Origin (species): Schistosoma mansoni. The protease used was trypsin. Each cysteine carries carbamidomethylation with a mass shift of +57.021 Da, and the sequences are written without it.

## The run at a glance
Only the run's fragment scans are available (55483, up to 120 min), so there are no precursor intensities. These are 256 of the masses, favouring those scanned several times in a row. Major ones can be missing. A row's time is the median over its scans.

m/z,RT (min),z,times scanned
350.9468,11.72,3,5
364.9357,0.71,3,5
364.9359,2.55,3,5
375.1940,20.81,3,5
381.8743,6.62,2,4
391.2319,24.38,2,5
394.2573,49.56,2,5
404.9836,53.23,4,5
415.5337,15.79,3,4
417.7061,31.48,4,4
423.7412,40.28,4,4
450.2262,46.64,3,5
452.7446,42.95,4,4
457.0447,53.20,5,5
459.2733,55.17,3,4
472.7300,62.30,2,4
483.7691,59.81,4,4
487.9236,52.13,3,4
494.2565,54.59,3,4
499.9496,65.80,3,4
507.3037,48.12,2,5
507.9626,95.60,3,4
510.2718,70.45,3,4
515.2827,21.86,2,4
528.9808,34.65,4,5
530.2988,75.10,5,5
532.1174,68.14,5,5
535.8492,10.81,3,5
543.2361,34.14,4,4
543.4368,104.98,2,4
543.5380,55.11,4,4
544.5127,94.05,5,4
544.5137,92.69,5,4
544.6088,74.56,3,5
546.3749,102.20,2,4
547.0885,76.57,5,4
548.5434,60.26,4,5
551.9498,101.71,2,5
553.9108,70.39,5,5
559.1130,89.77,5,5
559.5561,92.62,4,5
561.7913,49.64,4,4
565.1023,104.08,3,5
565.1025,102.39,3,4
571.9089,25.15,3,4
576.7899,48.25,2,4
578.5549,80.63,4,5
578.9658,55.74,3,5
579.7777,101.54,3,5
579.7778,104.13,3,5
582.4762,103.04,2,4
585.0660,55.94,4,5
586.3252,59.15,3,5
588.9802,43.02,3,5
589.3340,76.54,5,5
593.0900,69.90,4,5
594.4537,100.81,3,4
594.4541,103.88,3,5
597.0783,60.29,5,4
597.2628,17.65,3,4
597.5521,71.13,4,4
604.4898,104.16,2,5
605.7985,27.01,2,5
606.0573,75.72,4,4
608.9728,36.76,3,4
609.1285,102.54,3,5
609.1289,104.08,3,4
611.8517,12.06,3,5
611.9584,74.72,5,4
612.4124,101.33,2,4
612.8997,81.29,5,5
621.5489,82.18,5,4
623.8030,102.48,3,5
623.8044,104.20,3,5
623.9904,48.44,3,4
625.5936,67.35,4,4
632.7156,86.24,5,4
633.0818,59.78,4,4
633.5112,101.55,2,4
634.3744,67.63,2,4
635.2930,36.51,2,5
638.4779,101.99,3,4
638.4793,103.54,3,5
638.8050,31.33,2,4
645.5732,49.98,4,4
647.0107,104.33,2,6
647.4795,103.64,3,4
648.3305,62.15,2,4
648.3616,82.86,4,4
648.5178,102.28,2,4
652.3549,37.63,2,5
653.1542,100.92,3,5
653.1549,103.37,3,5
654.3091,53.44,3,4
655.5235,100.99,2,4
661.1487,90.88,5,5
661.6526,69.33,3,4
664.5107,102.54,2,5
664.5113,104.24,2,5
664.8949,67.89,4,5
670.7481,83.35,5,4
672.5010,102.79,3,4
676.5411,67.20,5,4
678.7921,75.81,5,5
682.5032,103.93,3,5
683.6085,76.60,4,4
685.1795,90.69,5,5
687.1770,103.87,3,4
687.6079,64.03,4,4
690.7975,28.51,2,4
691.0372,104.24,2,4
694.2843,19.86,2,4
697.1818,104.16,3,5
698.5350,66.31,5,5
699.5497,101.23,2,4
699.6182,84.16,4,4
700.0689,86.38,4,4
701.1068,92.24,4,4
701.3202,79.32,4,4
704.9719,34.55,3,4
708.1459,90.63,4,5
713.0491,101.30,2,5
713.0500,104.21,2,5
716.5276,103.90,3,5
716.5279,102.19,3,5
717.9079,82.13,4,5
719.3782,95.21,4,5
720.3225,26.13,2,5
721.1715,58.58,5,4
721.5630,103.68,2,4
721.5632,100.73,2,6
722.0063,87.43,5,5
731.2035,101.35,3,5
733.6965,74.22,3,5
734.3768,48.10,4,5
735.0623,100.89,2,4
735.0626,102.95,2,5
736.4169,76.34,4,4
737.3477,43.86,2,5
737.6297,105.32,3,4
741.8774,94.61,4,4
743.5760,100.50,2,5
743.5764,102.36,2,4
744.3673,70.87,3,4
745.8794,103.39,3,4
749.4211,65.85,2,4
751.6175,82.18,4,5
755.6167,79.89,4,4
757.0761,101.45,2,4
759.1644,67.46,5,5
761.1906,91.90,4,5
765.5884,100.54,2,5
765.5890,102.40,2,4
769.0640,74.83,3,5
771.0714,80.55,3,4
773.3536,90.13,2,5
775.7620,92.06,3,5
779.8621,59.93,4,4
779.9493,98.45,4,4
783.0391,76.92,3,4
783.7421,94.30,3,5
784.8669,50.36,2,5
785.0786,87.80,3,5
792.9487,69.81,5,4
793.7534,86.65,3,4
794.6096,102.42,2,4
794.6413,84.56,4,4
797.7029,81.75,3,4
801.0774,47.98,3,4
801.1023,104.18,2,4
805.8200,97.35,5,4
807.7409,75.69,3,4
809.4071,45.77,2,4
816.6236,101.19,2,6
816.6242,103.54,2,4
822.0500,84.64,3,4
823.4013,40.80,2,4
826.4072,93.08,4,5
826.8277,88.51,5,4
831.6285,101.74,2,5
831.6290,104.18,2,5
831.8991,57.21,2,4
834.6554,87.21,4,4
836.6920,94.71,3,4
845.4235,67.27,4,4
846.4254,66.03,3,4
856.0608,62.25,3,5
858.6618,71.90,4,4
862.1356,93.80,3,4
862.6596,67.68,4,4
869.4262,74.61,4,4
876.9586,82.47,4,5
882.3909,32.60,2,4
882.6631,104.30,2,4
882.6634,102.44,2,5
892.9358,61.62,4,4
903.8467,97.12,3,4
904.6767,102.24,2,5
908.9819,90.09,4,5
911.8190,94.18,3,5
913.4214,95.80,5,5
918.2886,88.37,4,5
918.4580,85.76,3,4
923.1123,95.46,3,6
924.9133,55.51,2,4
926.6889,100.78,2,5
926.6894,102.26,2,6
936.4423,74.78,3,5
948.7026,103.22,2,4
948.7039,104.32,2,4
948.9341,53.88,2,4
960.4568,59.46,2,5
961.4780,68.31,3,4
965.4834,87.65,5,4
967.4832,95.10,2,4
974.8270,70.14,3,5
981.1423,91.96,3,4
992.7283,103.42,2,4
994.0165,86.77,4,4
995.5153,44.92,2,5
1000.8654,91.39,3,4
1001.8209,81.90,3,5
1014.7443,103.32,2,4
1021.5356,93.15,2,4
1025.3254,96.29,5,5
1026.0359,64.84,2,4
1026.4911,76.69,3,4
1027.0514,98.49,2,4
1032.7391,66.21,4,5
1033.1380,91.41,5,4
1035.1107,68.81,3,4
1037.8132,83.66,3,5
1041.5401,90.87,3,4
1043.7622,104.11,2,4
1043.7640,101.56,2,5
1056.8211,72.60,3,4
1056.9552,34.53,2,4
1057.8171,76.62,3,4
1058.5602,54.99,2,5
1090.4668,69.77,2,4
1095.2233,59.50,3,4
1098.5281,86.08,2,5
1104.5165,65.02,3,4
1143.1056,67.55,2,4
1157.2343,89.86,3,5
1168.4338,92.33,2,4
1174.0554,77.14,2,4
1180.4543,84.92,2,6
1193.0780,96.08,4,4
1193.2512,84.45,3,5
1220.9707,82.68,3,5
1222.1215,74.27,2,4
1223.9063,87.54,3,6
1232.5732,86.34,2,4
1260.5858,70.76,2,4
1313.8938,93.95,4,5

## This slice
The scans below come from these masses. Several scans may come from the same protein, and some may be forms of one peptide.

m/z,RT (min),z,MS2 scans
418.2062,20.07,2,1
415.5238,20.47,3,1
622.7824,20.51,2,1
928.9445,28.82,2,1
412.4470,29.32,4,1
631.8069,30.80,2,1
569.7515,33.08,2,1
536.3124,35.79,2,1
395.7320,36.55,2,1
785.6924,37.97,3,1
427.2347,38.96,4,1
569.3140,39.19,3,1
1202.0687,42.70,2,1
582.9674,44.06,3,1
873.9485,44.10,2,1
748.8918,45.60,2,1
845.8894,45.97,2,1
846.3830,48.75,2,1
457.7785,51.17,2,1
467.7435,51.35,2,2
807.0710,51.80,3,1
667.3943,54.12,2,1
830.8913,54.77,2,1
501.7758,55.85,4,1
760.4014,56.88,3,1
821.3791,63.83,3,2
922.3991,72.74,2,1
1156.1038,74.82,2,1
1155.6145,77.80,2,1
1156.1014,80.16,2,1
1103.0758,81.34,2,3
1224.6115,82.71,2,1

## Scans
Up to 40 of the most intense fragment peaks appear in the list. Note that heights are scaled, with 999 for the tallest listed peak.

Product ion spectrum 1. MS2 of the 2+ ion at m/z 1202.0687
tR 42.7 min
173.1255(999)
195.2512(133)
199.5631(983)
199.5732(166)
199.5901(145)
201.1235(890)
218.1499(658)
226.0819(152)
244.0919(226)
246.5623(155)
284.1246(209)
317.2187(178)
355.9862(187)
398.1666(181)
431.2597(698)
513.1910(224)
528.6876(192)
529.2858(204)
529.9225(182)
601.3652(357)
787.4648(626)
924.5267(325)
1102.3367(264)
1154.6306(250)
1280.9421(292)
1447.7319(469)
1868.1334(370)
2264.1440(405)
Peak labels: 218.1499 y2; 317.2187 y3; 431.2597 y4; 601.3652 y6; 787.4648 y8; 924.5267 y9; 1447.7319 y13; 201.1235 b2; 173.1255 a2; 226.0819 internal EN-H2O; 244.0919 internal EN; 284.1246 internal PAD; 398.1666 internal NPAD; 513.1910 internal PADND
Rank 1: SIENPADNDMYTQHSVAVNVAK [highly likely, 90%]
Source protein: WD-repeat protein, putative (A0A3Q0KHR2)

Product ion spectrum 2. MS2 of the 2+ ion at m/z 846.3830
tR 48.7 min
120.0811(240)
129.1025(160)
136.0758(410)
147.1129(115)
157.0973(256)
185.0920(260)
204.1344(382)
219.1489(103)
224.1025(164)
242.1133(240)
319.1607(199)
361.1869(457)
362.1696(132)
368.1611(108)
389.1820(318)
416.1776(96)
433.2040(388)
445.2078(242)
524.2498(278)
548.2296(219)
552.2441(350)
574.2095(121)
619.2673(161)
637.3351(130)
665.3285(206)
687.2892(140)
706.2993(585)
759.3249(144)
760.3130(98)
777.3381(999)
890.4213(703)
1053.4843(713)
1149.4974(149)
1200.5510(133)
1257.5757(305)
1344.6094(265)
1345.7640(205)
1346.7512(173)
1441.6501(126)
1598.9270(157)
Peak labels: 147.1129 y1; 204.1344 y2; 319.1607 y3; 433.2040 y4; 548.2296 y5; 619.2673 y6; 706.2993 y7; 777.3381 y8; 890.4213 y9; 1053.4843 y10; 1200.5510 y11; 1257.5757 y12; 1344.6094 y13; 1441.6501 y14; 129.1025 y1-H2O; 416.1776 y4-NH3; 759.3249 y8-H2O; 760.3130 y8-NH3; 157.0973 internal SP-CO; 185.0920 internal SP; 224.1025 internal PSG-H2O; 242.1133 internal PSG; 368.1611 internal GFY; 389.1820 internal PSGF; 552.2441 internal PSGFY; 665.3285 internal PSGFYI; 120.0811 immonium F; 136.0758 immonium Y
Rank 1: YSPSGFYIASADNN[Deamidated]GK [almost certain, 99%]
Source protein: WD-repeat protein, putative (A0A3Q0KHR2)

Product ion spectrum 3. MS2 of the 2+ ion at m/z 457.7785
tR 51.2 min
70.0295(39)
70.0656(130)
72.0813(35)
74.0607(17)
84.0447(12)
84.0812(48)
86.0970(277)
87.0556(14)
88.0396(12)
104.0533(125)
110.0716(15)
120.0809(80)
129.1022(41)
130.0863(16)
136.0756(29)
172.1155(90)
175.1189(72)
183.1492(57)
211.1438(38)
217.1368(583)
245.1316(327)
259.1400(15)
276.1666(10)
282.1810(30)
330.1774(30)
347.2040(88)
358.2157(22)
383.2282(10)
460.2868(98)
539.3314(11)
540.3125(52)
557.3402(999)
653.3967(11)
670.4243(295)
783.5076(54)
Peak labels: 175.1189 y1; 276.1666 y2; 347.2040 y3; 460.2868 y4; 557.3402 y5; 670.4243 y6; 783.5076 y7; 245.1316 b2; 358.2157 b3; 259.1400 y2-NH3; 330.1774 y3-NH3; 539.3314 y5-H2O; 540.3125 y5-NH3; 653.3967 y6-NH3; 217.1368 a2; 183.1492 internal LP-CO; 211.1438 internal LP; 282.1810 internal PLA; 383.2282 internal PLAT; 70.0656 immonium P; 74.0607 immonium T; 86.0970 immonium L/I; 104.0533 immonium M
Rank 1: MLLPLATR [almost certain, 99%]
Source protein: Putative 40s ribosomal protein S10 (G4VIL3)

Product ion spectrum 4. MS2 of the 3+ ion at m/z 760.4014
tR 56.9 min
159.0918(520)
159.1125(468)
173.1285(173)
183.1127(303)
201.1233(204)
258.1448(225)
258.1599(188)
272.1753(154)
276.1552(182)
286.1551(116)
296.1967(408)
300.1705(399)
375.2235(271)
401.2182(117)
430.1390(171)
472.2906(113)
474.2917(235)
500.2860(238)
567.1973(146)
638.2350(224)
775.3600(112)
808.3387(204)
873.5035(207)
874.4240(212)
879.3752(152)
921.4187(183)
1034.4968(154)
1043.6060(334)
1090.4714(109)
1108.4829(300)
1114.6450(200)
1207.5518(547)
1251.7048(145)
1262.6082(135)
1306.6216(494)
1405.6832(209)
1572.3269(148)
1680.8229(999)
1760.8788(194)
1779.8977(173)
Peak labels: 276.1552 y2; 375.2235 y3; 474.2917 y4; 873.5035 y8; 1043.6060 y10; 1114.6450 y11; 1251.7048 y12; 1680.8229 y16; 1779.8977 y17; 201.1233 b2; 500.2860 b4; 258.1448 y2-H2O; 183.1127 b2-H2O; 296.1967 b3-H2O; 173.1285 a2; 472.2906 a4; 258.1599 internal WV-CO; 272.1753 internal LW-CO; 286.1551 internal WV; 300.1705 internal LW; 401.2182 internal TLW; 430.1390 internal PGCD; 567.1973 internal PGCDH; 638.2350 internal PGCDHA; 159.0918 immonium W
Rank 1: VTLWVPGCDHAGIATQVVVEK [almost certain, 99%]
Source protein: Valine--tRNA ligase (A0A3Q0KJL0)

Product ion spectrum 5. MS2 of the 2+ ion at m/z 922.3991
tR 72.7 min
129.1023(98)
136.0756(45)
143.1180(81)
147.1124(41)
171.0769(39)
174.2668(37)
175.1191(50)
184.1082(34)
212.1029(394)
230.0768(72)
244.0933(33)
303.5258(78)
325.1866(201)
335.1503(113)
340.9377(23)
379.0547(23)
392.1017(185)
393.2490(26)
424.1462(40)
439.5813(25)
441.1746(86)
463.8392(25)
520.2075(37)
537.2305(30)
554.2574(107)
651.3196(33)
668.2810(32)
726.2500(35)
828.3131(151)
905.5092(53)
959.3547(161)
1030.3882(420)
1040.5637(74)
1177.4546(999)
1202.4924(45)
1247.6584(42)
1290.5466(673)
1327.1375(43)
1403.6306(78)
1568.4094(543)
Peak labels: 175.1191 y1; 335.1503 y2; 668.2810 y5; 828.3131 y6; 959.3547 y7; 1030.3882 y8; 1177.4546 y9; 1290.5466 y10; 1403.6306 y11; 230.0768 b2; 441.1746 b4; 554.2574 b5; 424.1462 b4-NH3; 537.2305 b5-NH3; 184.1082 internal NP-CO; 212.1029 internal NP; 325.1866 internal PNL
Rank 1: DNPNLLFAMCGFECR [almost certain, 99%]
Source protein: Pre-mRNA-processing-splicing factor 8 (A0A5K4F5C0)

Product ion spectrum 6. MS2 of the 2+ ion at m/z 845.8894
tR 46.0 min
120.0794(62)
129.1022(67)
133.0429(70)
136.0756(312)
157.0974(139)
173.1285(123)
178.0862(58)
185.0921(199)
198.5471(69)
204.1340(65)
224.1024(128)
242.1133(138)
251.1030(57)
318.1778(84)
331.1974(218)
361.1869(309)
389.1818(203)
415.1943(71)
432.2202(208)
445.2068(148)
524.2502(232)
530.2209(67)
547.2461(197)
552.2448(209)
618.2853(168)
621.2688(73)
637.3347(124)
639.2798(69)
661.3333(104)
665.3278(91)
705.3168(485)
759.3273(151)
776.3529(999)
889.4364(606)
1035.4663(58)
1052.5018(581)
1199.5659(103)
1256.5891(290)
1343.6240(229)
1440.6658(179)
Against scan 2, the neutral mass is about 0.99 Da lighter. Recurring here: that scan's y2. Shifted by that mass: scan 2's y3 to 318.1778, y4 to 432.2202, y5 to 547.2461, y6 to 618.2853, y7 to 705.3168.
Peak labels: 204.1340 y2; 318.1778 y3; 432.2202 y4; 547.2461 y5; 618.2853 y6; 705.3168 y7; 776.3529 y8; 889.4364 y9; 1052.5018 y10; 1199.5659 y11; 1256.5891 y12; 1343.6240 y13; 1440.6658 y14; 251.1030 b2; 639.2798 b6; 129.1022 y1-H2O; 415.1943 y4-NH3; 530.2209 y5-NH3; 759.3273 y8-NH3; 1035.4663 y10-NH3; 621.2688 b6-H2O; 157.0974 internal SP-CO; 185.0921 internal SP; 224.1024 internal PSG-H2O; 242.1133 internal PSG; 389.1818 internal PSGF; 552.2448 internal PSGFY; 665.3278 internal PSGFYI; 120.0794 immonium F; 136.0756 immonium Y
Rank 1: YSPSGFYIASADNNGK [almost certain, 99%]
Source protein: WD-repeat protein, putative (A0A3Q0KHR2)

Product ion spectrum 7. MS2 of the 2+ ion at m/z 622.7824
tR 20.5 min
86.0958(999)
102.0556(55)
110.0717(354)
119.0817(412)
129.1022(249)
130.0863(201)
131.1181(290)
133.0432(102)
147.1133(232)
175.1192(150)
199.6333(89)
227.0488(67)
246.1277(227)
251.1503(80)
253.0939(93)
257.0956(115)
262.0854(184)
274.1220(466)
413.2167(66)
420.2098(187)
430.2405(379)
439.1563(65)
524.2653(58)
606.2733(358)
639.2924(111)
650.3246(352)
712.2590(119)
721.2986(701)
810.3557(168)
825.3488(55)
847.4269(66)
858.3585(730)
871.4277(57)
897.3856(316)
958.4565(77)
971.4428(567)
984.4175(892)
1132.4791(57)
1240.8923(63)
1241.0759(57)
Peak labels: 147.1133 y1; 420.2098 y4; 606.2733 y6; 721.2986 y7; 858.3585 y8; 971.4428 y9; 274.1220 b2; 524.2653 b4; 639.2924 b5; 825.3488 b7; 129.1022 y1-H2O; 130.0863 y1-NH3; 246.1277 a2; 251.1503 internal LH; 253.0939 internal HD; 439.1563 internal HDGE; 86.0958 immonium L/I; 102.0556 immonium E; 110.0717 immonium H; 133.0432 immonium C(cam)
Rank 1: ICLHDGESGEK [almost certain, 99%]
Source protein: WD-repeat protein, putative (A0A3Q0KHR2)
Likely co-fragmented peptide: TCSSCGYPSAR (2+), giving 175.1192 y1; 262.0854 b2; 430.2405 y4; 650.3246 y6; 810.3557 y7; 897.3856 y8; 984.4175 y9

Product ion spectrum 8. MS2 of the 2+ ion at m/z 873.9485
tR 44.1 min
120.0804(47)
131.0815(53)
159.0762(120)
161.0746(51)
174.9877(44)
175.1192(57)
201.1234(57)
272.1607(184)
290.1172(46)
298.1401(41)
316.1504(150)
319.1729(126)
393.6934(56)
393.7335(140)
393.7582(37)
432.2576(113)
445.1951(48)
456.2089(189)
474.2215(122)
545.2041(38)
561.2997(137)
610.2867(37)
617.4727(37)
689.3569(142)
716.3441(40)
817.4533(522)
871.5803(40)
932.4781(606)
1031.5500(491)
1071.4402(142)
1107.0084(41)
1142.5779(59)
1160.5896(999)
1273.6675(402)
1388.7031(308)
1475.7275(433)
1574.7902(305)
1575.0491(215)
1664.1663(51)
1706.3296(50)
Peak labels: 175.1192 y1; 319.1729 y3; 432.2576 y4; 561.2997 y5; 689.3569 y6; 817.4533 y7; 932.4781 y8; 1031.5500 y9; 1160.5896 y10; 1273.6675 y11; 1388.7031 y12; 1475.7275 y13; 159.0762 b2; 272.1607 b3; 474.2215 b5; 716.3441 b7; 1142.5779 y10-H2O; 456.2089 b5-H2O; 131.0815 a2; 201.1234 internal IS; 298.1401 internal ISD-H2O; 316.1504 internal ISD; 445.1951 internal SDIE
Rank 1: SAISDIEVDKQELSGR [almost certain, 99%]
Source protein: Valine--tRNA ligase (A0A3Q0KJL0)

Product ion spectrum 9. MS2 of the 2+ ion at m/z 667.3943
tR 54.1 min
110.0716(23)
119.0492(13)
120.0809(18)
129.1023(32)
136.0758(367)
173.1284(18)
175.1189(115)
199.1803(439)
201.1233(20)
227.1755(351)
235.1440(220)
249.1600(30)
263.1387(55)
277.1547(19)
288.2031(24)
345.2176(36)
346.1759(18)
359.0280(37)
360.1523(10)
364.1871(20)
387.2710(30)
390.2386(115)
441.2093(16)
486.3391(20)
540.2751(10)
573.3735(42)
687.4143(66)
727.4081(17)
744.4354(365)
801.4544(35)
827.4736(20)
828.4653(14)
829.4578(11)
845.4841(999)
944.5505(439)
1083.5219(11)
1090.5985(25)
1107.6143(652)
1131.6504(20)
Peak labels: 175.1189 y1; 288.2031 y2; 387.2710 y3; 486.3391 y4; 573.3735 y5; 687.4143 y6; 744.4354 y7; 845.4841 y8; 944.5505 y9; 1107.6143 y10; 227.1755 b2; 390.2386 b3; 727.4081 y7-NH3; 827.4736 y8-H2O; 1090.5985 y10-NH3; 199.1803 a2; 173.1284 internal VT-CO; 201.1233 internal VT; 235.1440 internal YV-CO; 249.1600 internal IY-CO; 263.1387 internal YV; 277.1547 internal IY; 346.1759 internal YVT-H2O; 360.1523 internal TGNS; 364.1871 internal YVT; 136.0758 immonium Y
Rank 1: LIYVTGNSVVIR [almost certain, 99%]
Source protein: WD-repeat protein, putative (A0A3Q0KHR2)

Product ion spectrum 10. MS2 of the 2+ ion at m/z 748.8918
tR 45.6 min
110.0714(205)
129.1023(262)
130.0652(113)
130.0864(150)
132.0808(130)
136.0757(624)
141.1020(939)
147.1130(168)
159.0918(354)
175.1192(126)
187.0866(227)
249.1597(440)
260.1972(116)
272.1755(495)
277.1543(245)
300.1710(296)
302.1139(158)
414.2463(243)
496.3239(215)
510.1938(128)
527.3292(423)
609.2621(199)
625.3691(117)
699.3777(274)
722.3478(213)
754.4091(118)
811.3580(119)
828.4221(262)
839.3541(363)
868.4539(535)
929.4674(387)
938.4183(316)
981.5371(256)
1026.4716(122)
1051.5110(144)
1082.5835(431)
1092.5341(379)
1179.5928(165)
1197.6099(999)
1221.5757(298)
Peak labels: 147.1130 y1; 260.1972 y2; 496.3239 y4; 625.3691 y5; 754.4091 y6; 868.4539 y7; 981.5371 y8; 1082.5835 y9; 1197.6099 y10; 300.1710 b2; 129.1023 y1-H2O; 130.0864 y1-NH3; 1179.5928 y10-H2O; 272.1755 a2; 510.1938 internal NEEH; 110.0714 immonium H; 159.0918 immonium W
Rank 1: IWDTINEEHVLK [almost certain, 99%]
Source protein: WD-repeat protein, putative (A0A3Q0KHR2)

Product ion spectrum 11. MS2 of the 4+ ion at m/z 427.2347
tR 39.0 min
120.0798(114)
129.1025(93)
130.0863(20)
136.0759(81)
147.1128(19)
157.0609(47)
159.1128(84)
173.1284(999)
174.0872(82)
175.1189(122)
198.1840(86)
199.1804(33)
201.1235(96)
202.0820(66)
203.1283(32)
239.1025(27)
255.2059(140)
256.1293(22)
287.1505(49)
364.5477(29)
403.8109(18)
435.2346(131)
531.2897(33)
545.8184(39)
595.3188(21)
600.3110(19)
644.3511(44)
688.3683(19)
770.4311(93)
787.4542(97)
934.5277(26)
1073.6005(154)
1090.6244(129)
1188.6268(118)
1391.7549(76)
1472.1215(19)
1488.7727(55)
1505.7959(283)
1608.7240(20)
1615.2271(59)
Peak labels: 175.1189 y1; 435.2346 y3; 787.4542 y6; 1090.6244 y8; 545.8184 y8++; 1391.7549 y11; 1505.7959 y12; 201.1235 b2; 770.4311 y6-NH3; 1073.6005 y8-NH3; 1188.6268 y9-NH3; 644.3511 y10-NH3++; 1488.7727 y12-NH3; 173.1284 a2; 174.0872 internal NS-CO; 202.0820 internal NS; 120.0798 immonium F; 136.0759 immonium Y
Rank 1: SINSVDFRPVRPYR [highly likely, 90%]
Source protein: WD-repeat protein, putative (A0A3Q0KHR2)

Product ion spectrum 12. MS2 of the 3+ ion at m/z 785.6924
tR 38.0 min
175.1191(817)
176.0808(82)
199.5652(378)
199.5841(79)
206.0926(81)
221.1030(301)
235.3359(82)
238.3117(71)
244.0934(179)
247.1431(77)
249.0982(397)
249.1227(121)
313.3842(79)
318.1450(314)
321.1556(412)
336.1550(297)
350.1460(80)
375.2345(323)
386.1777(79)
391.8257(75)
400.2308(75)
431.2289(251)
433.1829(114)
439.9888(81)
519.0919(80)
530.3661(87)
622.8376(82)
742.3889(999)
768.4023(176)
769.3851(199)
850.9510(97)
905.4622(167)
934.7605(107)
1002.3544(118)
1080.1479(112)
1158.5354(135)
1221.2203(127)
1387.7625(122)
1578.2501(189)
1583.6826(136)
Peak labels: 175.1191 y1; 375.2345 y3; 905.4622 y8; 249.0982 b2; 350.1460 b3; 433.1829 b4-H2O; 221.1030 a2
Rank 1: [Gln->pyro-Glu]-QHTTQATENFGDHNTSIDSIR [more likely than not, 80%]
Source protein: C2H2-type domain-containing protein (A0A5K4FA78), if the peptide is right

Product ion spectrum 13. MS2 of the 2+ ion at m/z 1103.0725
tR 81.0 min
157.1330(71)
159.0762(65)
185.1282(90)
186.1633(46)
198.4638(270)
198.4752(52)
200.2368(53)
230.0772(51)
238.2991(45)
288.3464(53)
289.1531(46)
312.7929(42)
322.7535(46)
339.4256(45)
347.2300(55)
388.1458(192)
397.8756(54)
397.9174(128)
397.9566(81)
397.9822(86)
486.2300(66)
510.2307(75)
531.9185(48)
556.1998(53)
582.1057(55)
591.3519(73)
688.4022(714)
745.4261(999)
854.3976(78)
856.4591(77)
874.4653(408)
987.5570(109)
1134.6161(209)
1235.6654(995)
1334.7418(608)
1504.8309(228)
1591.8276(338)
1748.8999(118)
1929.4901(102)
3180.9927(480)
Peak labels: 347.2300 y3; 591.3519 y5; 688.4022 y6; 745.4261 y7; 874.4653 y8; 987.5570 y9; 1134.6161 y10; 1235.6654 y11; 1334.7418 y12; 1504.8309 y14; 1748.8999 y16; 185.1282 b2; 856.4591 y8-H2O; 854.3976 b9-NH3; 157.1330 a2; 159.0762 internal TG; 230.0772 internal ND; 388.1458 internal TGND
Rank 1: AITGNDEGLVTFLEGPPFSLK [almost certain, 99%]
Source protein: WD-repeat protein, putative (A0A3Q0KHR2)

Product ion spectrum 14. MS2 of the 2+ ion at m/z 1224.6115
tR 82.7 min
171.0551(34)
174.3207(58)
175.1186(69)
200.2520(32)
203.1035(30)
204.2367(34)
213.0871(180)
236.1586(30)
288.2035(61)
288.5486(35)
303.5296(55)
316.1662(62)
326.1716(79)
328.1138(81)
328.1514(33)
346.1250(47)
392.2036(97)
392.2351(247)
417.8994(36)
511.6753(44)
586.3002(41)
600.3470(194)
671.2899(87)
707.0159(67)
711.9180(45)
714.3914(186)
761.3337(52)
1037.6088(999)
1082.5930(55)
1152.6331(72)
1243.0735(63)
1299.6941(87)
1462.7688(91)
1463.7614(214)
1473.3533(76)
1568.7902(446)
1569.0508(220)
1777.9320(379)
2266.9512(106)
Peak labels: 175.1186 y1; 600.3470 y5; 714.3914 y6; 1037.6088 y9; 1152.6331 y10; 1299.6941 y11; 1462.7688 y12; 1777.9320 y15; 346.1250 b3; 671.2899 b6; 213.0871 b2-H2O; 328.1138 b3-H2O; 203.1035 a2; 316.1662 internal PAF; 326.1716 internal PDL
Rank 1: TEDPDLPAFYFDPLINPISQR [highly likely, 90%]
Source protein: Pre-mRNA-processing-splicing factor 8 (A0A5K4F5C0)

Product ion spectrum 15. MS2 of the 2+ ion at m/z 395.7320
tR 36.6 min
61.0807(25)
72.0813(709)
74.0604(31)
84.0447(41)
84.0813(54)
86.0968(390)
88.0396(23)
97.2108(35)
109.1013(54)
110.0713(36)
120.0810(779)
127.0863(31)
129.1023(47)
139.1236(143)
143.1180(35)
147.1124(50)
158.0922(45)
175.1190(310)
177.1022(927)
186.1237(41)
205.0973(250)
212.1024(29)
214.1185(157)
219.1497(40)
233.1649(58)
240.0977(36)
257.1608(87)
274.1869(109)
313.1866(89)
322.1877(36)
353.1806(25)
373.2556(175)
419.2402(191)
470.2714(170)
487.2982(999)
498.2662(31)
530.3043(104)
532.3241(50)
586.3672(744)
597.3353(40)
Peak labels: 175.1190 y1; 274.1869 y2; 373.2556 y3; 487.2982 y4; 586.3672 y5; 205.0973 b2; 158.0922 y1-NH3; 257.1608 y2-NH3; 470.2714 y4-NH3; 177.1022 a2; 186.1237 internal VN-CO; 214.1185 internal VN; 313.1866 internal VNV; 72.0813 immonium V; 120.0810 immonium F
Rank 1: GFVNVVR [almost certain, 99%]
Source protein: WD-repeat protein, putative (A0A3Q0KHR2)

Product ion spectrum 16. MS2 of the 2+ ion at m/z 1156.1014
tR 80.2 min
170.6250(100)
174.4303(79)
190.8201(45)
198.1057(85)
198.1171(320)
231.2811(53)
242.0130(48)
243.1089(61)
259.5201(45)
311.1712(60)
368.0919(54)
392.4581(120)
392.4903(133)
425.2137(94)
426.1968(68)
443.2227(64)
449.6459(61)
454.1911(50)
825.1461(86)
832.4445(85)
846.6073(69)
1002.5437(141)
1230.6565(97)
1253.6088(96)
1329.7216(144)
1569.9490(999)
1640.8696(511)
Peak labels: 832.4445 y7; 1002.5437 y9; 1230.6565 y11; 1329.7216 y12; 1640.8696 y15; 443.2227 b5; 425.2137 b5-H2O; 426.1968 b5-NH3; 243.1089 internal GNA
Rank 1: SLGNAIDPVDVIN[Deamidated]GISLEDLQK [highly likely, 90%]
Source protein: Valine--tRNA ligase (A0A3Q0KJL0)

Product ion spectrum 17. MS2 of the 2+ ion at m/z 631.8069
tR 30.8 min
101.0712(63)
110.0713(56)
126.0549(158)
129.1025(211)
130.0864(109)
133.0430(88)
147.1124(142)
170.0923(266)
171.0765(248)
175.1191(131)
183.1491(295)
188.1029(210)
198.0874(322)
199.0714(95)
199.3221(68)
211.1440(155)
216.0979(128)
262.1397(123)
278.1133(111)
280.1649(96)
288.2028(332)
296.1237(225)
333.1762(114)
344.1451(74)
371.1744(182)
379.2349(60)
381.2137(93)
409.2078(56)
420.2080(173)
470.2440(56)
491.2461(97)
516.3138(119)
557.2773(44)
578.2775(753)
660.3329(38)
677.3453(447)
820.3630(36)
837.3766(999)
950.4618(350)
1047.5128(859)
Peak labels: 147.1124 y1; 262.1397 y2; 333.1762 y3; 420.2080 y4; 491.2461 y5; 578.2775 y6; 677.3453 y7; 837.3766 y8; 950.4618 y9; 1047.5128 y10; 216.0979 b2; 129.1025 y1-H2O; 130.0864 y1-NH3; 198.0874 b2-H2O; 199.0714 b2-NH3; 296.1237 b3-NH3; 409.2078 b4-NH3; 101.0712 a1; 188.1029 a2; 183.1491 internal PL-CO; 211.1440 internal PL; 371.1744 internal PLC; 470.2440 internal PLCV; 557.2773 internal PLCVS; 133.0430 immonium C(cam)
Rank 1: QSPLCVSASADK [almost certain, 99%]
Source protein: WD-repeat protein, putative (A0A3Q0KHR2)

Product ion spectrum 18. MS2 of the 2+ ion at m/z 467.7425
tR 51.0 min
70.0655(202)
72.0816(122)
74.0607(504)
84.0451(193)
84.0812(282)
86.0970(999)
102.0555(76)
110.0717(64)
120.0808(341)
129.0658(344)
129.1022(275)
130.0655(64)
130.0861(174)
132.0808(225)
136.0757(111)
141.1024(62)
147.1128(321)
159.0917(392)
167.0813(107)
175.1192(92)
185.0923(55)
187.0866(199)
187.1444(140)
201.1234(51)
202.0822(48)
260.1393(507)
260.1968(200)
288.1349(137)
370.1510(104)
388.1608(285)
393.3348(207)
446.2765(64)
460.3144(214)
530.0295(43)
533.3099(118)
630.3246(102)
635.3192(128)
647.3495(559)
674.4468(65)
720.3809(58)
Peak labels: 147.1128 y1; 260.1968 y2; 446.2765 y3; 533.3099 y4; 647.3495 y5; 288.1349 b2; 129.1022 y1-H2O; 130.0861 y1-NH3; 630.3246 y5-NH3; 74.0607 a1; 260.1393 a2; 202.0822 internal NS; 370.1510 internal WNS-H2O; 388.1608 internal WNS; 84.0812 immonium K-NH3; 86.0970 immonium L/I; 159.0917 immonium W
Rank 1: TWNSWLK [almost certain, 99%]
Source protein: Valine--tRNA ligase (A0A3Q0KJL0)

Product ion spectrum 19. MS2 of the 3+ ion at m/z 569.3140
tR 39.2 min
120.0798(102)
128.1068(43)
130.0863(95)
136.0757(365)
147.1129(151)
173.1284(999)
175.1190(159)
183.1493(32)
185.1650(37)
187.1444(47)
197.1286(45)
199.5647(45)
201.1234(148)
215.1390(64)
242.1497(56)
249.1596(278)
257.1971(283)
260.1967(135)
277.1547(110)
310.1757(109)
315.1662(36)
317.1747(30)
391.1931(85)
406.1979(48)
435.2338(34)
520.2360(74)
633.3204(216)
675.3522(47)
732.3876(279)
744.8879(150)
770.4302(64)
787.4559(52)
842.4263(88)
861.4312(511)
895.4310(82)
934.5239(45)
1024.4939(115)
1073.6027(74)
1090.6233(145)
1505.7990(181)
Same neutral mass as scan 11, in a different charge state and at about the same time. Recurring here: scan 11's b2, y1, y3, y6, y8 and y12.
Peak labels: 175.1190 y1; 435.2338 y3; 787.4559 y6; 1090.6233 y8; 1505.7990 y12; 201.1234 b2; 315.1662 b3; 770.4302 y6-NH3; 1073.6027 y8-NH3; 744.8879 y12-NH3++; 173.1284 a2; 197.1286 internal PV; 120.0798 immonium F; 136.0757 immonium Y
Rank 1: SINSVDFRPVRPYR [highly likely, 90%]
Source protein: WD-repeat protein, putative (A0A3Q0KHR2)

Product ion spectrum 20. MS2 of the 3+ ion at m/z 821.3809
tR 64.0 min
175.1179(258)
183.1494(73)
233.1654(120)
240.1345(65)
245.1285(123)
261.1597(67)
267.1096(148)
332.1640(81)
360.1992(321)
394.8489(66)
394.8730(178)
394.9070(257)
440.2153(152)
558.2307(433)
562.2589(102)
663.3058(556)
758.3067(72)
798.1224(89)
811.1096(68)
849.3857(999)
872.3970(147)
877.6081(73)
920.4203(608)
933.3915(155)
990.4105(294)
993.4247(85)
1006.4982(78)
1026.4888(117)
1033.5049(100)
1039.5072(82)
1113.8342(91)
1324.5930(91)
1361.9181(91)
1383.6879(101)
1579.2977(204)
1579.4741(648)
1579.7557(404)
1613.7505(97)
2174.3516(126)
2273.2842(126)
Peak labels: 175.1179 y1; 360.1992 y3; 562.2589 y5; 663.3058 y6; 849.3857 y7; 920.4203 y8; 1033.5049 y9; 267.1096 b2; 558.2307 b4; 933.3915 b7; 990.4105 b8; 1613.7505 b14; 245.1285 internal PF; 440.2153 internal PIND
Rank 1: HEYQPFMGPINDLAWTSDNAR [almost certain, 99%]
Source protein: WD-repeat protein, putative (A0A3Q0KHR2)

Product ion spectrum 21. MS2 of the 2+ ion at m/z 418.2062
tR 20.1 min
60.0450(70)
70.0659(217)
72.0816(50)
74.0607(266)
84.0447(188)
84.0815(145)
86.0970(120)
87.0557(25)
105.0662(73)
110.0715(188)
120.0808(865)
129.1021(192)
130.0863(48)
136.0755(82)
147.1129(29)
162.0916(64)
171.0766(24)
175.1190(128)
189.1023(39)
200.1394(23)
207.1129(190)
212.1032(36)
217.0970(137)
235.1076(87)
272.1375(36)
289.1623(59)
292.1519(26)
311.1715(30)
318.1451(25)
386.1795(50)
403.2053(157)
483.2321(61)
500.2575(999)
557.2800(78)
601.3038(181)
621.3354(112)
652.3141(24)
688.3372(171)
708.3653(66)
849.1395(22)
Peak labels: 175.1190 y1; 289.1623 y2; 403.2053 y3; 500.2575 y4; 601.3038 y5; 688.3372 y6; 235.1076 b2; 272.1375 y2-NH3; 386.1795 y3-NH3; 483.2321 y4-NH3; 292.1519 y5-H2O++; 217.0970 b2-H2O; 318.1451 b3-H2O; 207.1129 a2; 212.1032 internal PN; 60.0450 immonium S; 70.0659 immonium P; 74.0607 immonium T; 87.0557 immonium N; 120.0808 immonium F
Rank 1: FSTPNNR [almost certain, 99%]
Source protein: WD-repeat protein, putative (A0A3Q0KHR2)

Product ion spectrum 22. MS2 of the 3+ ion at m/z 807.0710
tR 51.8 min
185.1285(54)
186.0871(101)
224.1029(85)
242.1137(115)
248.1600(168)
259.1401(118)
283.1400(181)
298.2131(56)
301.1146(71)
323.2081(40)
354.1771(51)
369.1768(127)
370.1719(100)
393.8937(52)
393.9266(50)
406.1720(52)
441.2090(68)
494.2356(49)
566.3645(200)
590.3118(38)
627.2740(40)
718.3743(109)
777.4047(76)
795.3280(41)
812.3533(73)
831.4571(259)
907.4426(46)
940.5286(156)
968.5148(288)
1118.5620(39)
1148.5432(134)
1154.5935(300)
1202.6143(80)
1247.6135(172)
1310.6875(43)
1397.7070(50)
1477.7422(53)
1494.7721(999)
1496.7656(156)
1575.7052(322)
Peak labels: 248.1600 y2; 590.3118 y5; 718.3743 y6; 831.4571 y7; 968.5148 y8; 1154.5935 y9; 1310.6875 y11; 1397.7070 y12; 1494.7721 y13; 242.1137 b3; 370.1719 b4; 441.2090 b5; 627.2740 b7; 812.3533 b9; 1477.7422 y13-NH3; 224.1029 b3-H2O; 494.2356 b6-H2O; 795.3280 b9-NH3; 1148.5432 b13-H2O; 186.0871 internal GQ; 283.1400 internal PGQ; 301.1146 internal DAN; 354.1771 internal PGQA
Rank 1: SPGQAADANLPSGVWHLQNEVTK [almost certain, 99%]
Source protein: Pre-mRNA-processing-splicing factor 8 (A0A5K4F5C0)

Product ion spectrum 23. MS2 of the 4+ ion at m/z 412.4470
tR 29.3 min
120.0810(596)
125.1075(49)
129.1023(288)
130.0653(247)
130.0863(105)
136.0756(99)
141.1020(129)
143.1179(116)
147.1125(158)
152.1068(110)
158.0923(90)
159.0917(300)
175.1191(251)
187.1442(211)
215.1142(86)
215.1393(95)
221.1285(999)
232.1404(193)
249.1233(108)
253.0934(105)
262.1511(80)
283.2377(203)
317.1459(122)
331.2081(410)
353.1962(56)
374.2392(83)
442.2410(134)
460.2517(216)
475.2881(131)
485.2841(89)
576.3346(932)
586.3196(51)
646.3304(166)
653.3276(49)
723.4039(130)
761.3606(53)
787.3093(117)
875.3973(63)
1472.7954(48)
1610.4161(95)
Peak labels: 175.1191 y1; 232.1404 y2; 331.2081 y3; 460.2517 y4; 646.3304 y5; 761.3606 y6; 875.3973 y7; 215.1393 b2; 158.0923 y1-NH3; 215.1142 y2-NH3; 442.2410 y4-H2O; 187.1442 a2; 159.0917 immonium W
Rank 1: LTPAHDHNDWEVGR [almost certain, 99%]
Source protein: Valine--tRNA ligase (A0A3Q0KJL0)

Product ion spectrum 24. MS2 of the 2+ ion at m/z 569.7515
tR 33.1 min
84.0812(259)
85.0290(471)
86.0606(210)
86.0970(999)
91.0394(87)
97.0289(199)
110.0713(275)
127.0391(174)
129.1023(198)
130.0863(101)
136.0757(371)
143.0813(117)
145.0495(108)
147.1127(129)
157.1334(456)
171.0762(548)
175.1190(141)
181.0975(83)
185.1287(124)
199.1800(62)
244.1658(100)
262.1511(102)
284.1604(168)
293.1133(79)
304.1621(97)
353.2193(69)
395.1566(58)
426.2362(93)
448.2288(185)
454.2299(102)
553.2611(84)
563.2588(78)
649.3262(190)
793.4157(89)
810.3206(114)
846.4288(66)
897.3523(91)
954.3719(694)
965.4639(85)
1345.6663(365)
Peak labels: 175.1190 y1; 262.1511 y2; 448.2288 y3; 563.2588 y4; 810.3206 y6; 897.3523 y7; 954.3719 y8; 185.1287 b2; 157.1334 a2; 86.0970 immonium L/I
Rank 1: ALGSSCDWSR [almost certain, 99%]
Source protein: Valine--tRNA ligase (A0A3Q0KJL0)

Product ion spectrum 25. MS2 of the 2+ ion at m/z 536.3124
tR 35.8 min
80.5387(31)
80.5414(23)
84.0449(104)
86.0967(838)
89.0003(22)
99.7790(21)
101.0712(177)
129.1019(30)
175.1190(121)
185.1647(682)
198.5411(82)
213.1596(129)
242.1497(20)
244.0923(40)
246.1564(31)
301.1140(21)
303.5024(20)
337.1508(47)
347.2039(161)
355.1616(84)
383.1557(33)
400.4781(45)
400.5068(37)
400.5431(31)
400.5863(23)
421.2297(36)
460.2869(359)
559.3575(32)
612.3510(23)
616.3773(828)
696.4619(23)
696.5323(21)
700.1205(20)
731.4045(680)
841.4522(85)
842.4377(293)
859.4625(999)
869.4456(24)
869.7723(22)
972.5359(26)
Peak labels: 175.1190 y1; 246.1564 y2; 347.2039 y3; 460.2869 y4; 559.3575 y5; 616.3773 y6; 731.4045 y7; 859.4625 y8; 213.1596 b2; 841.4522 y8-H2O; 842.4377 y8-NH3; 421.2297 y8-H2O++; 185.1647 a2; 242.1497 internal IQ; 244.0923 internal QD; 301.1140 internal QDG; 84.0449 immonium Q-NH3; 86.0967 immonium L/I; 101.0712 immonium Q
Rank 1: VIQDGVLTAR [almost certain, 99%]
Source protein: Putative 40s ribosomal protein S10 (G4VIL3)

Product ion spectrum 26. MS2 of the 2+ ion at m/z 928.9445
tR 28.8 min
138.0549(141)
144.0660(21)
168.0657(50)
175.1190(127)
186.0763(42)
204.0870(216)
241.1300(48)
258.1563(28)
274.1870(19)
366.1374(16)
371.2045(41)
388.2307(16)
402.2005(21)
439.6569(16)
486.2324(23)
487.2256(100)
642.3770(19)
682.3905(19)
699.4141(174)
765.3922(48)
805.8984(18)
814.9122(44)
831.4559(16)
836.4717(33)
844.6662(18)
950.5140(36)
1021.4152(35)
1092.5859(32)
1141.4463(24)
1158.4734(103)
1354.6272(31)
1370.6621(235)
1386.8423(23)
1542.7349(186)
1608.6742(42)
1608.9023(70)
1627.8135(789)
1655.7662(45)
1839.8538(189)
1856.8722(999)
Peak labels: 175.1190 y1; 274.1870 y2; 388.2307 y3; 699.4141 y6; 836.4717 y7; 950.5140 y8; 1370.6621 y11; 1627.8135 y13; 487.2256 b4; 1021.4152 b8; 1158.4734 b9; 371.2045 y3-NH3; 682.3905 y6-NH3; 805.8984 y13-NH3++; 1141.4463 b9-NH3; 1856.8722 p; 258.1563 internal TR
Rank 1: NDTRPCYNHPTINVR [almost certain, 99%]
Source protein: Putative 40s ribosomal protein S10 (G4VIL3)

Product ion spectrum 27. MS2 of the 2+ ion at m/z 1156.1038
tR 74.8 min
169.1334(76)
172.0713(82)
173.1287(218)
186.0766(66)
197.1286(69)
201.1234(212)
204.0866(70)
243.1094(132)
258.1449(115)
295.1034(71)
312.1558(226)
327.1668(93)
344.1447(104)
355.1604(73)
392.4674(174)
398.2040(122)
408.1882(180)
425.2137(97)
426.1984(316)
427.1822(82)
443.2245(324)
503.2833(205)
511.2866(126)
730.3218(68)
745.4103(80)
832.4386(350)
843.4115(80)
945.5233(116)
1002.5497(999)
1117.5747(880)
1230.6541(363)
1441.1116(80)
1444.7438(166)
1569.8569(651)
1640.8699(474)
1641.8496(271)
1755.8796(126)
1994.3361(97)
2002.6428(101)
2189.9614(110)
The same precursor as scan 16, but 5 min earlier. The peaks in common include scan 16's b5, y7, y9, y11 and y15.
Peak labels: 503.2833 y4; 745.4103 y6; 832.4386 y7; 945.5233 y8; 1002.5497 y9; 1117.5747 y10; 1230.6541 y11; 1444.7438 y13; 1640.8699 y15; 1755.8796 y16; 201.1234 b2; 258.1449 b3; 443.2245 b5; 355.1604 b4-NH3; 425.2137 b5-H2O; 426.1984 b5-NH3; 173.1287 a2; 169.1334 internal PV-CO; 172.0713 internal GN; 197.1286 internal PV; 243.1094 internal GNA; 312.1558 internal DPV; 427.1822 internal DPVD
Rank 1: SLGNAIDPVDVIN[Deamidated]GISLEDLQK [almost certain, 99%]
Source protein: Valine--tRNA ligase (A0A3Q0KJL0)

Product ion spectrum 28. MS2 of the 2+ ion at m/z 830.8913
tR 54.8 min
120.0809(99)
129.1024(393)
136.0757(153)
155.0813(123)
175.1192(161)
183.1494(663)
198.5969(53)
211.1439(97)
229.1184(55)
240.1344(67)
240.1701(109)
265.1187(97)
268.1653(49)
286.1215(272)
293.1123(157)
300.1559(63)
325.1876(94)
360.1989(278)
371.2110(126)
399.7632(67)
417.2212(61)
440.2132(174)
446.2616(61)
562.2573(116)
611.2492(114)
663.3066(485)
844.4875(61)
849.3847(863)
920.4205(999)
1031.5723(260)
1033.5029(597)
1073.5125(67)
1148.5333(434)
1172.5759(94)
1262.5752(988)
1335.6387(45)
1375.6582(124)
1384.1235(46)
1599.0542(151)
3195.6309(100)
Against scan 20, the neutral mass is about 801.35 Da lighter. Recurring here: scan 20's y1, y3, y5, y6, y7, y8 and y9.
Peak labels: 175.1192 y1; 360.1989 y3; 562.2573 y5; 663.3066 y6; 849.3847 y7; 920.4205 y8; 1033.5029 y9; 1148.5333 y10; 1262.5752 y11; 1375.6582 y12; 286.1215 b3; 611.2492 b6-NH3; 155.0813 internal GP; 183.1494 internal PI-CO; 211.1439 internal PI; 229.1184 internal DL; 268.1653 internal GPI; 300.1559 internal DLA; 325.1876 internal PIN; 440.2132 internal PIND
Rank 1: MGPINDLAWTSDNAR [almost certain, 99%]
Source protein: WD-repeat protein, putative (A0A3Q0KHR2)

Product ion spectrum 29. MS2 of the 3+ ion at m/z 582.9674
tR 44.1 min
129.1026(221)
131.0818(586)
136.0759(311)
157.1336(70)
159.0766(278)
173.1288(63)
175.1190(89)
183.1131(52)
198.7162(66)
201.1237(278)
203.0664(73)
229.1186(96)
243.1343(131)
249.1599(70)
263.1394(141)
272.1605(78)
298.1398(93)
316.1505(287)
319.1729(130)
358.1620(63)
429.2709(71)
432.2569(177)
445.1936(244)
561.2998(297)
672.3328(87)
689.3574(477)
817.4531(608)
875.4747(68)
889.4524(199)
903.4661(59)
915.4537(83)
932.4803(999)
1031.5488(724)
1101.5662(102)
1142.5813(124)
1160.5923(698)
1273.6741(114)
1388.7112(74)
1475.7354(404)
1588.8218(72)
The same neutral mass as scan 8, in a different charge state and at about the same time. Shared peaks include that scan's y6, y7, y8, y9, y10, y11, y12 and y13.
Peak labels: 175.1190 y1; 319.1729 y3; 432.2569 y4; 561.2998 y5; 689.3574 y6; 817.4531 y7; 932.4803 y8; 1031.5488 y9; 1160.5923 y10; 1273.6741 y11; 1388.7112 y12; 1475.7354 y13; 1588.8218 y14; 159.0766 b2; 272.1605 b3; 672.3328 y6-NH3; 915.4537 y8-NH3; 1142.5813 y10-H2O; 131.0818 a2; 173.1288 internal IS-CO; 183.1131 internal IS-H2O; 201.1237 internal IS; 203.0664 internal SD; 229.1186 internal DI; 243.1343 internal IE; 298.1398 internal ISD-H2O; 316.1505 internal ISD; 358.1620 internal DIE; 445.1936 internal SDIE
Rank 1: SAISDIEVDKQELSGR [almost certain, 99%]
Source protein: Valine--tRNA ligase (A0A3Q0KJL0)

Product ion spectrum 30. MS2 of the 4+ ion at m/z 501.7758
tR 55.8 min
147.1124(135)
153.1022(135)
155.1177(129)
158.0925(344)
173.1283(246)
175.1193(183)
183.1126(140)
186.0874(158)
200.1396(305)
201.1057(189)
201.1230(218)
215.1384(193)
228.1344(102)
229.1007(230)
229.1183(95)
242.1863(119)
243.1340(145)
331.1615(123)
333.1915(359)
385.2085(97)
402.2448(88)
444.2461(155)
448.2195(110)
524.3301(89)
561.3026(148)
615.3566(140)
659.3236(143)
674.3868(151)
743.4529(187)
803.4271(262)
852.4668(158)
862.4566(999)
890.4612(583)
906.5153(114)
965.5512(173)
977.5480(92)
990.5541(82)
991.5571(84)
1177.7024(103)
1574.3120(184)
Peak labels: 175.1193 y1; 862.4566 y6; 990.5541 y7; 331.1615 b3; 444.2461 b4; 385.2085 b7++; 158.0925 y1-NH3; 991.5571 y7 13C
Rank 1: SKDIVEPMLKPQWYLR via the M+1 peak [highly likely, 90%]
Source protein: Valine--tRNA ligase (A0A3Q0KJL0)

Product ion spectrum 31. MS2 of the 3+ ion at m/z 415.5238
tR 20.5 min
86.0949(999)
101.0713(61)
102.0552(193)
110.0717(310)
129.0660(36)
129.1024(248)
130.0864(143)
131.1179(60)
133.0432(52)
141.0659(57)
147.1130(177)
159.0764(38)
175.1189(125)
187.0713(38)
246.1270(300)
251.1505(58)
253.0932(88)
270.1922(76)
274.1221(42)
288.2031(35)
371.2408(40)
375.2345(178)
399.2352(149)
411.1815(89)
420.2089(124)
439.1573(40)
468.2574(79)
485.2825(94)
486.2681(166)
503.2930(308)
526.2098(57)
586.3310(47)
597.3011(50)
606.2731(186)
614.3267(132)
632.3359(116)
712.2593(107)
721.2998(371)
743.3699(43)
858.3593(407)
Same neutral mass as scan 7, at another charge and at about the same time. The peaks in common include scan 7's b2, y1, y4, y6, y7 and y8.
Peak labels: 147.1130 y1; 420.2089 y4; 606.2731 y6; 721.2998 y7; 858.3593 y8; 274.1221 b2; 129.1024 y1-H2O; 130.0864 y1-NH3; 246.1270 a2; 159.0764 internal GE-CO; 187.0713 internal GE; 251.1505 internal LH; 253.0932 internal HD; 411.1815 internal CLH; 439.1573 internal HDGE; 526.2098 internal CLHD; 86.0949 immonium L/I; 102.0552 immonium E; 110.0717 immonium H; 133.0432 immonium C(cam)
Rank 1: ICLHDGESGEK [almost certain, 99%]
Source protein: WD-repeat protein, putative (A0A3Q0KHR2)
Likely co-fragmented peptide: RLESQEQSIR (3+), giving 175.1189 y1; 270.1922 b2; 288.2031 y2; 375.2345 y3; 399.2352 b3; 486.2681 b4; 503.2930 y4; 614.3267 b5; 632.3359 y5; 743.3699 b6

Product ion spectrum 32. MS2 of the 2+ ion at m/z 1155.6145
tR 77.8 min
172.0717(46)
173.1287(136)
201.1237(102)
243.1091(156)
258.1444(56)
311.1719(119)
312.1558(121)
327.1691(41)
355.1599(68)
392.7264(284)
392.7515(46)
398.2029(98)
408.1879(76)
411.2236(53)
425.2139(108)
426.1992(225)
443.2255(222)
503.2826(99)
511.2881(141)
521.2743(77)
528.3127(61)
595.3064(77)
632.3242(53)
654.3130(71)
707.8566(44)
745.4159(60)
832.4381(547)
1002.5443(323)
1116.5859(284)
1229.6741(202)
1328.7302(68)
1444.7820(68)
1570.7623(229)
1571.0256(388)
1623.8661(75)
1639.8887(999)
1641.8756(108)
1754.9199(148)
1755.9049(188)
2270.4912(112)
Against scan 16, the neutral mass is about 0.97 Da lighter. Shared peaks include scan 16's b5, y7 and y9. Shifted by that mass: scan 16's y11 to 1229.6741, y12 to 1328.7302, y15 to 1639.8887.
Peak labels: 503.2826 y4; 632.3242 y5; 745.4159 y6; 832.4381 y7; 1002.5443 y9; 1116.5859 y10; 1229.6741 y11; 1328.7302 y12; 1639.8887 y15; 1754.9199 y16; 201.1237 b2; 258.1444 b3; 443.2255 b5; 355.1599 b4-NH3; 425.2139 b5-H2O; 426.1992 b5-NH3; 654.3130 b7-NH3; 173.1287 a2; 172.0717 internal GN; 243.1091 internal GNA; 312.1558 internal DPV; 411.2236 internal PVDV
Rank 1: SLGNAIDPVDVINGISLEDLQK [almost certain, 99%]
Source protein: Valine--tRNA ligase (A0A3Q0KJL0)

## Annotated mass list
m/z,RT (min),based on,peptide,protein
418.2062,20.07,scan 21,FSTPNNR,"WD-repeat protein, putative (A0A3Q0KHR2)"
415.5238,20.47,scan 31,ICLHDGESGEK,"WD-repeat protein, putative (A0A3Q0KHR2)"
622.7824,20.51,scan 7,ICLHDGESGEK,"WD-repeat protein, putative (A0A3Q0KHR2)"
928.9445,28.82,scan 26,NDTRPCYNHPTINVR,Putative 40s ribosomal protein S10 (G4VIL3)
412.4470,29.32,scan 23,LTPAHDHNDWEVGR,Valine--tRNA ligase (A0A3Q0KJL0)
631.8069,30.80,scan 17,QSPLCVSASADK,"WD-repeat protein, putative (A0A3Q0KHR2)"
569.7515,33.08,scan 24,ALGSSCDWSR,Valine--tRNA ligase (A0A3Q0KJL0)
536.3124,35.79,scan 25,VIQDGVLTAR,Putative 40s ribosomal protein S10 (G4VIL3)
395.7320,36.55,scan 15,GFVNVVR,"WD-repeat protein, putative (A0A3Q0KHR2)"
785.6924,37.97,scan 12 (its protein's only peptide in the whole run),[Gln->pyro-Glu]-QHTTQATENFGDHNTSIDSIR (uncertain),"C2H2-type domain-containing protein (A0A5K4FA78), if the peptide is right (rests on one peptide)"
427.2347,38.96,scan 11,SINSVDFRPVRPYR,"WD-repeat protein, putative (A0A3Q0KHR2)"
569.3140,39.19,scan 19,SINSVDFRPVRPYR,"WD-repeat protein, putative (A0A3Q0KHR2)"
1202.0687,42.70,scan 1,SIENPADNDMYTQHSVAVNVAK,"WD-repeat protein, putative (A0A3Q0KHR2)"
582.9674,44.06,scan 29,SAISDIEVDKQELSGR,Valine--tRNA ligase (A0A3Q0KJL0)
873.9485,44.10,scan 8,SAISDIEVDKQELSGR,Valine--tRNA ligase (A0A3Q0KJL0)
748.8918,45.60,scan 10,IWDTINEEHVLK,"WD-repeat protein, putative (A0A3Q0KHR2)"
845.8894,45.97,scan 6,YSPSGFYIASADNNGK,"WD-repeat protein, putative (A0A3Q0KHR2)"
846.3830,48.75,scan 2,YSPSGFYIASADNN[Deamidated]GK,"WD-repeat protein, putative (A0A3Q0KHR2)"
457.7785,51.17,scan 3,MLLPLATR,Putative 40s ribosomal protein S10 (G4VIL3)
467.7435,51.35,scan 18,TWNSWLK,Valine--tRNA ligase (A0A3Q0KJL0)
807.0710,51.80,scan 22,SPGQAADANLPSGVWHLQNEVTK,Pre-mRNA-processing-splicing factor 8 (A0A5K4F5C0)
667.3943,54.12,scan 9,LIYVTGNSVVIR,"WD-repeat protein, putative (A0A3Q0KHR2)"
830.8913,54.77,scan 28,MGPINDLAWTSDNAR,"WD-repeat protein, putative (A0A3Q0KHR2)"
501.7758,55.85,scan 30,SKDIVEPMLKPQWYLR via the M+1 peak,Valine--tRNA ligase (A0A3Q0KJL0)
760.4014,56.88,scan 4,VTLWVPGCDHAGIATQVVVEK,Valine--tRNA ligase (A0A3Q0KJL0)
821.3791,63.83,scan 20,HEYQPFMGPINDLAWTSDNAR,"WD-repeat protein, putative (A0A3Q0KHR2)"
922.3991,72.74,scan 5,DNPNLLFAMCGFECR,Pre-mRNA-processing-splicing factor 8 (A0A5K4F5C0)
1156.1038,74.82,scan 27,SLGNAIDPVDVIN[Deamidated]GISLEDLQK,Valine--tRNA ligase (A0A3Q0KJL0)
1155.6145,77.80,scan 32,SLGNAIDPVDVINGISLEDLQK,Valine--tRNA ligase (A0A3Q0KJL0)
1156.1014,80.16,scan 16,SLGNAIDPVDVIN[Deamidated]GISLEDLQK,Valine--tRNA ligase (A0A3Q0KJL0)
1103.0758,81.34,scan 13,AITGNDEGLVTFLEGPPFSLK,"WD-repeat protein, putative (A0A3Q0KHR2)"
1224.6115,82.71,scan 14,TEDPDLPAFYFDPLINPISQR,Pre-mRNA-processing-splicing factor 8 (A0A5K4F5C0)

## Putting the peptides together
- Scans 1, 2, 6, 7, 9, 10, 11, 13, 15, 17, 19, 20, 21, 28 and 31: 12 peptides of WD-repeat protein, putative (A0A3Q0KHR2). These scans cover residues 31-80, 83-115, 147-181, 189-195, 212-222, 243-254 and 332-338 of its 620 residues.
- Scans 3, 25 and 26: 3 peptides of Putative 40s ribosomal protein S10 (G4VIL3). These scans cover residues 1-8 and 15-39 of its 159 residues.
- Scans 4, 8, 16, 18, 23, 24, 27, 29, 30 and 32: 7 peptides of Valine--tRNA ligase (A0A3Q0KJL0). These scans cover residues 142-162, 201-210, 251-266, 365-378, 440-455, 482-488 and 643-664 of its 1288 residues.
- Scans 5, 14 and 22: 3 peptides of Pre-mRNA-processing-splicing factor 8 (A0A5K4F5C0). These scans cover residues 314-334, 1153-1167 and 1174-1196 of its 2306 residues.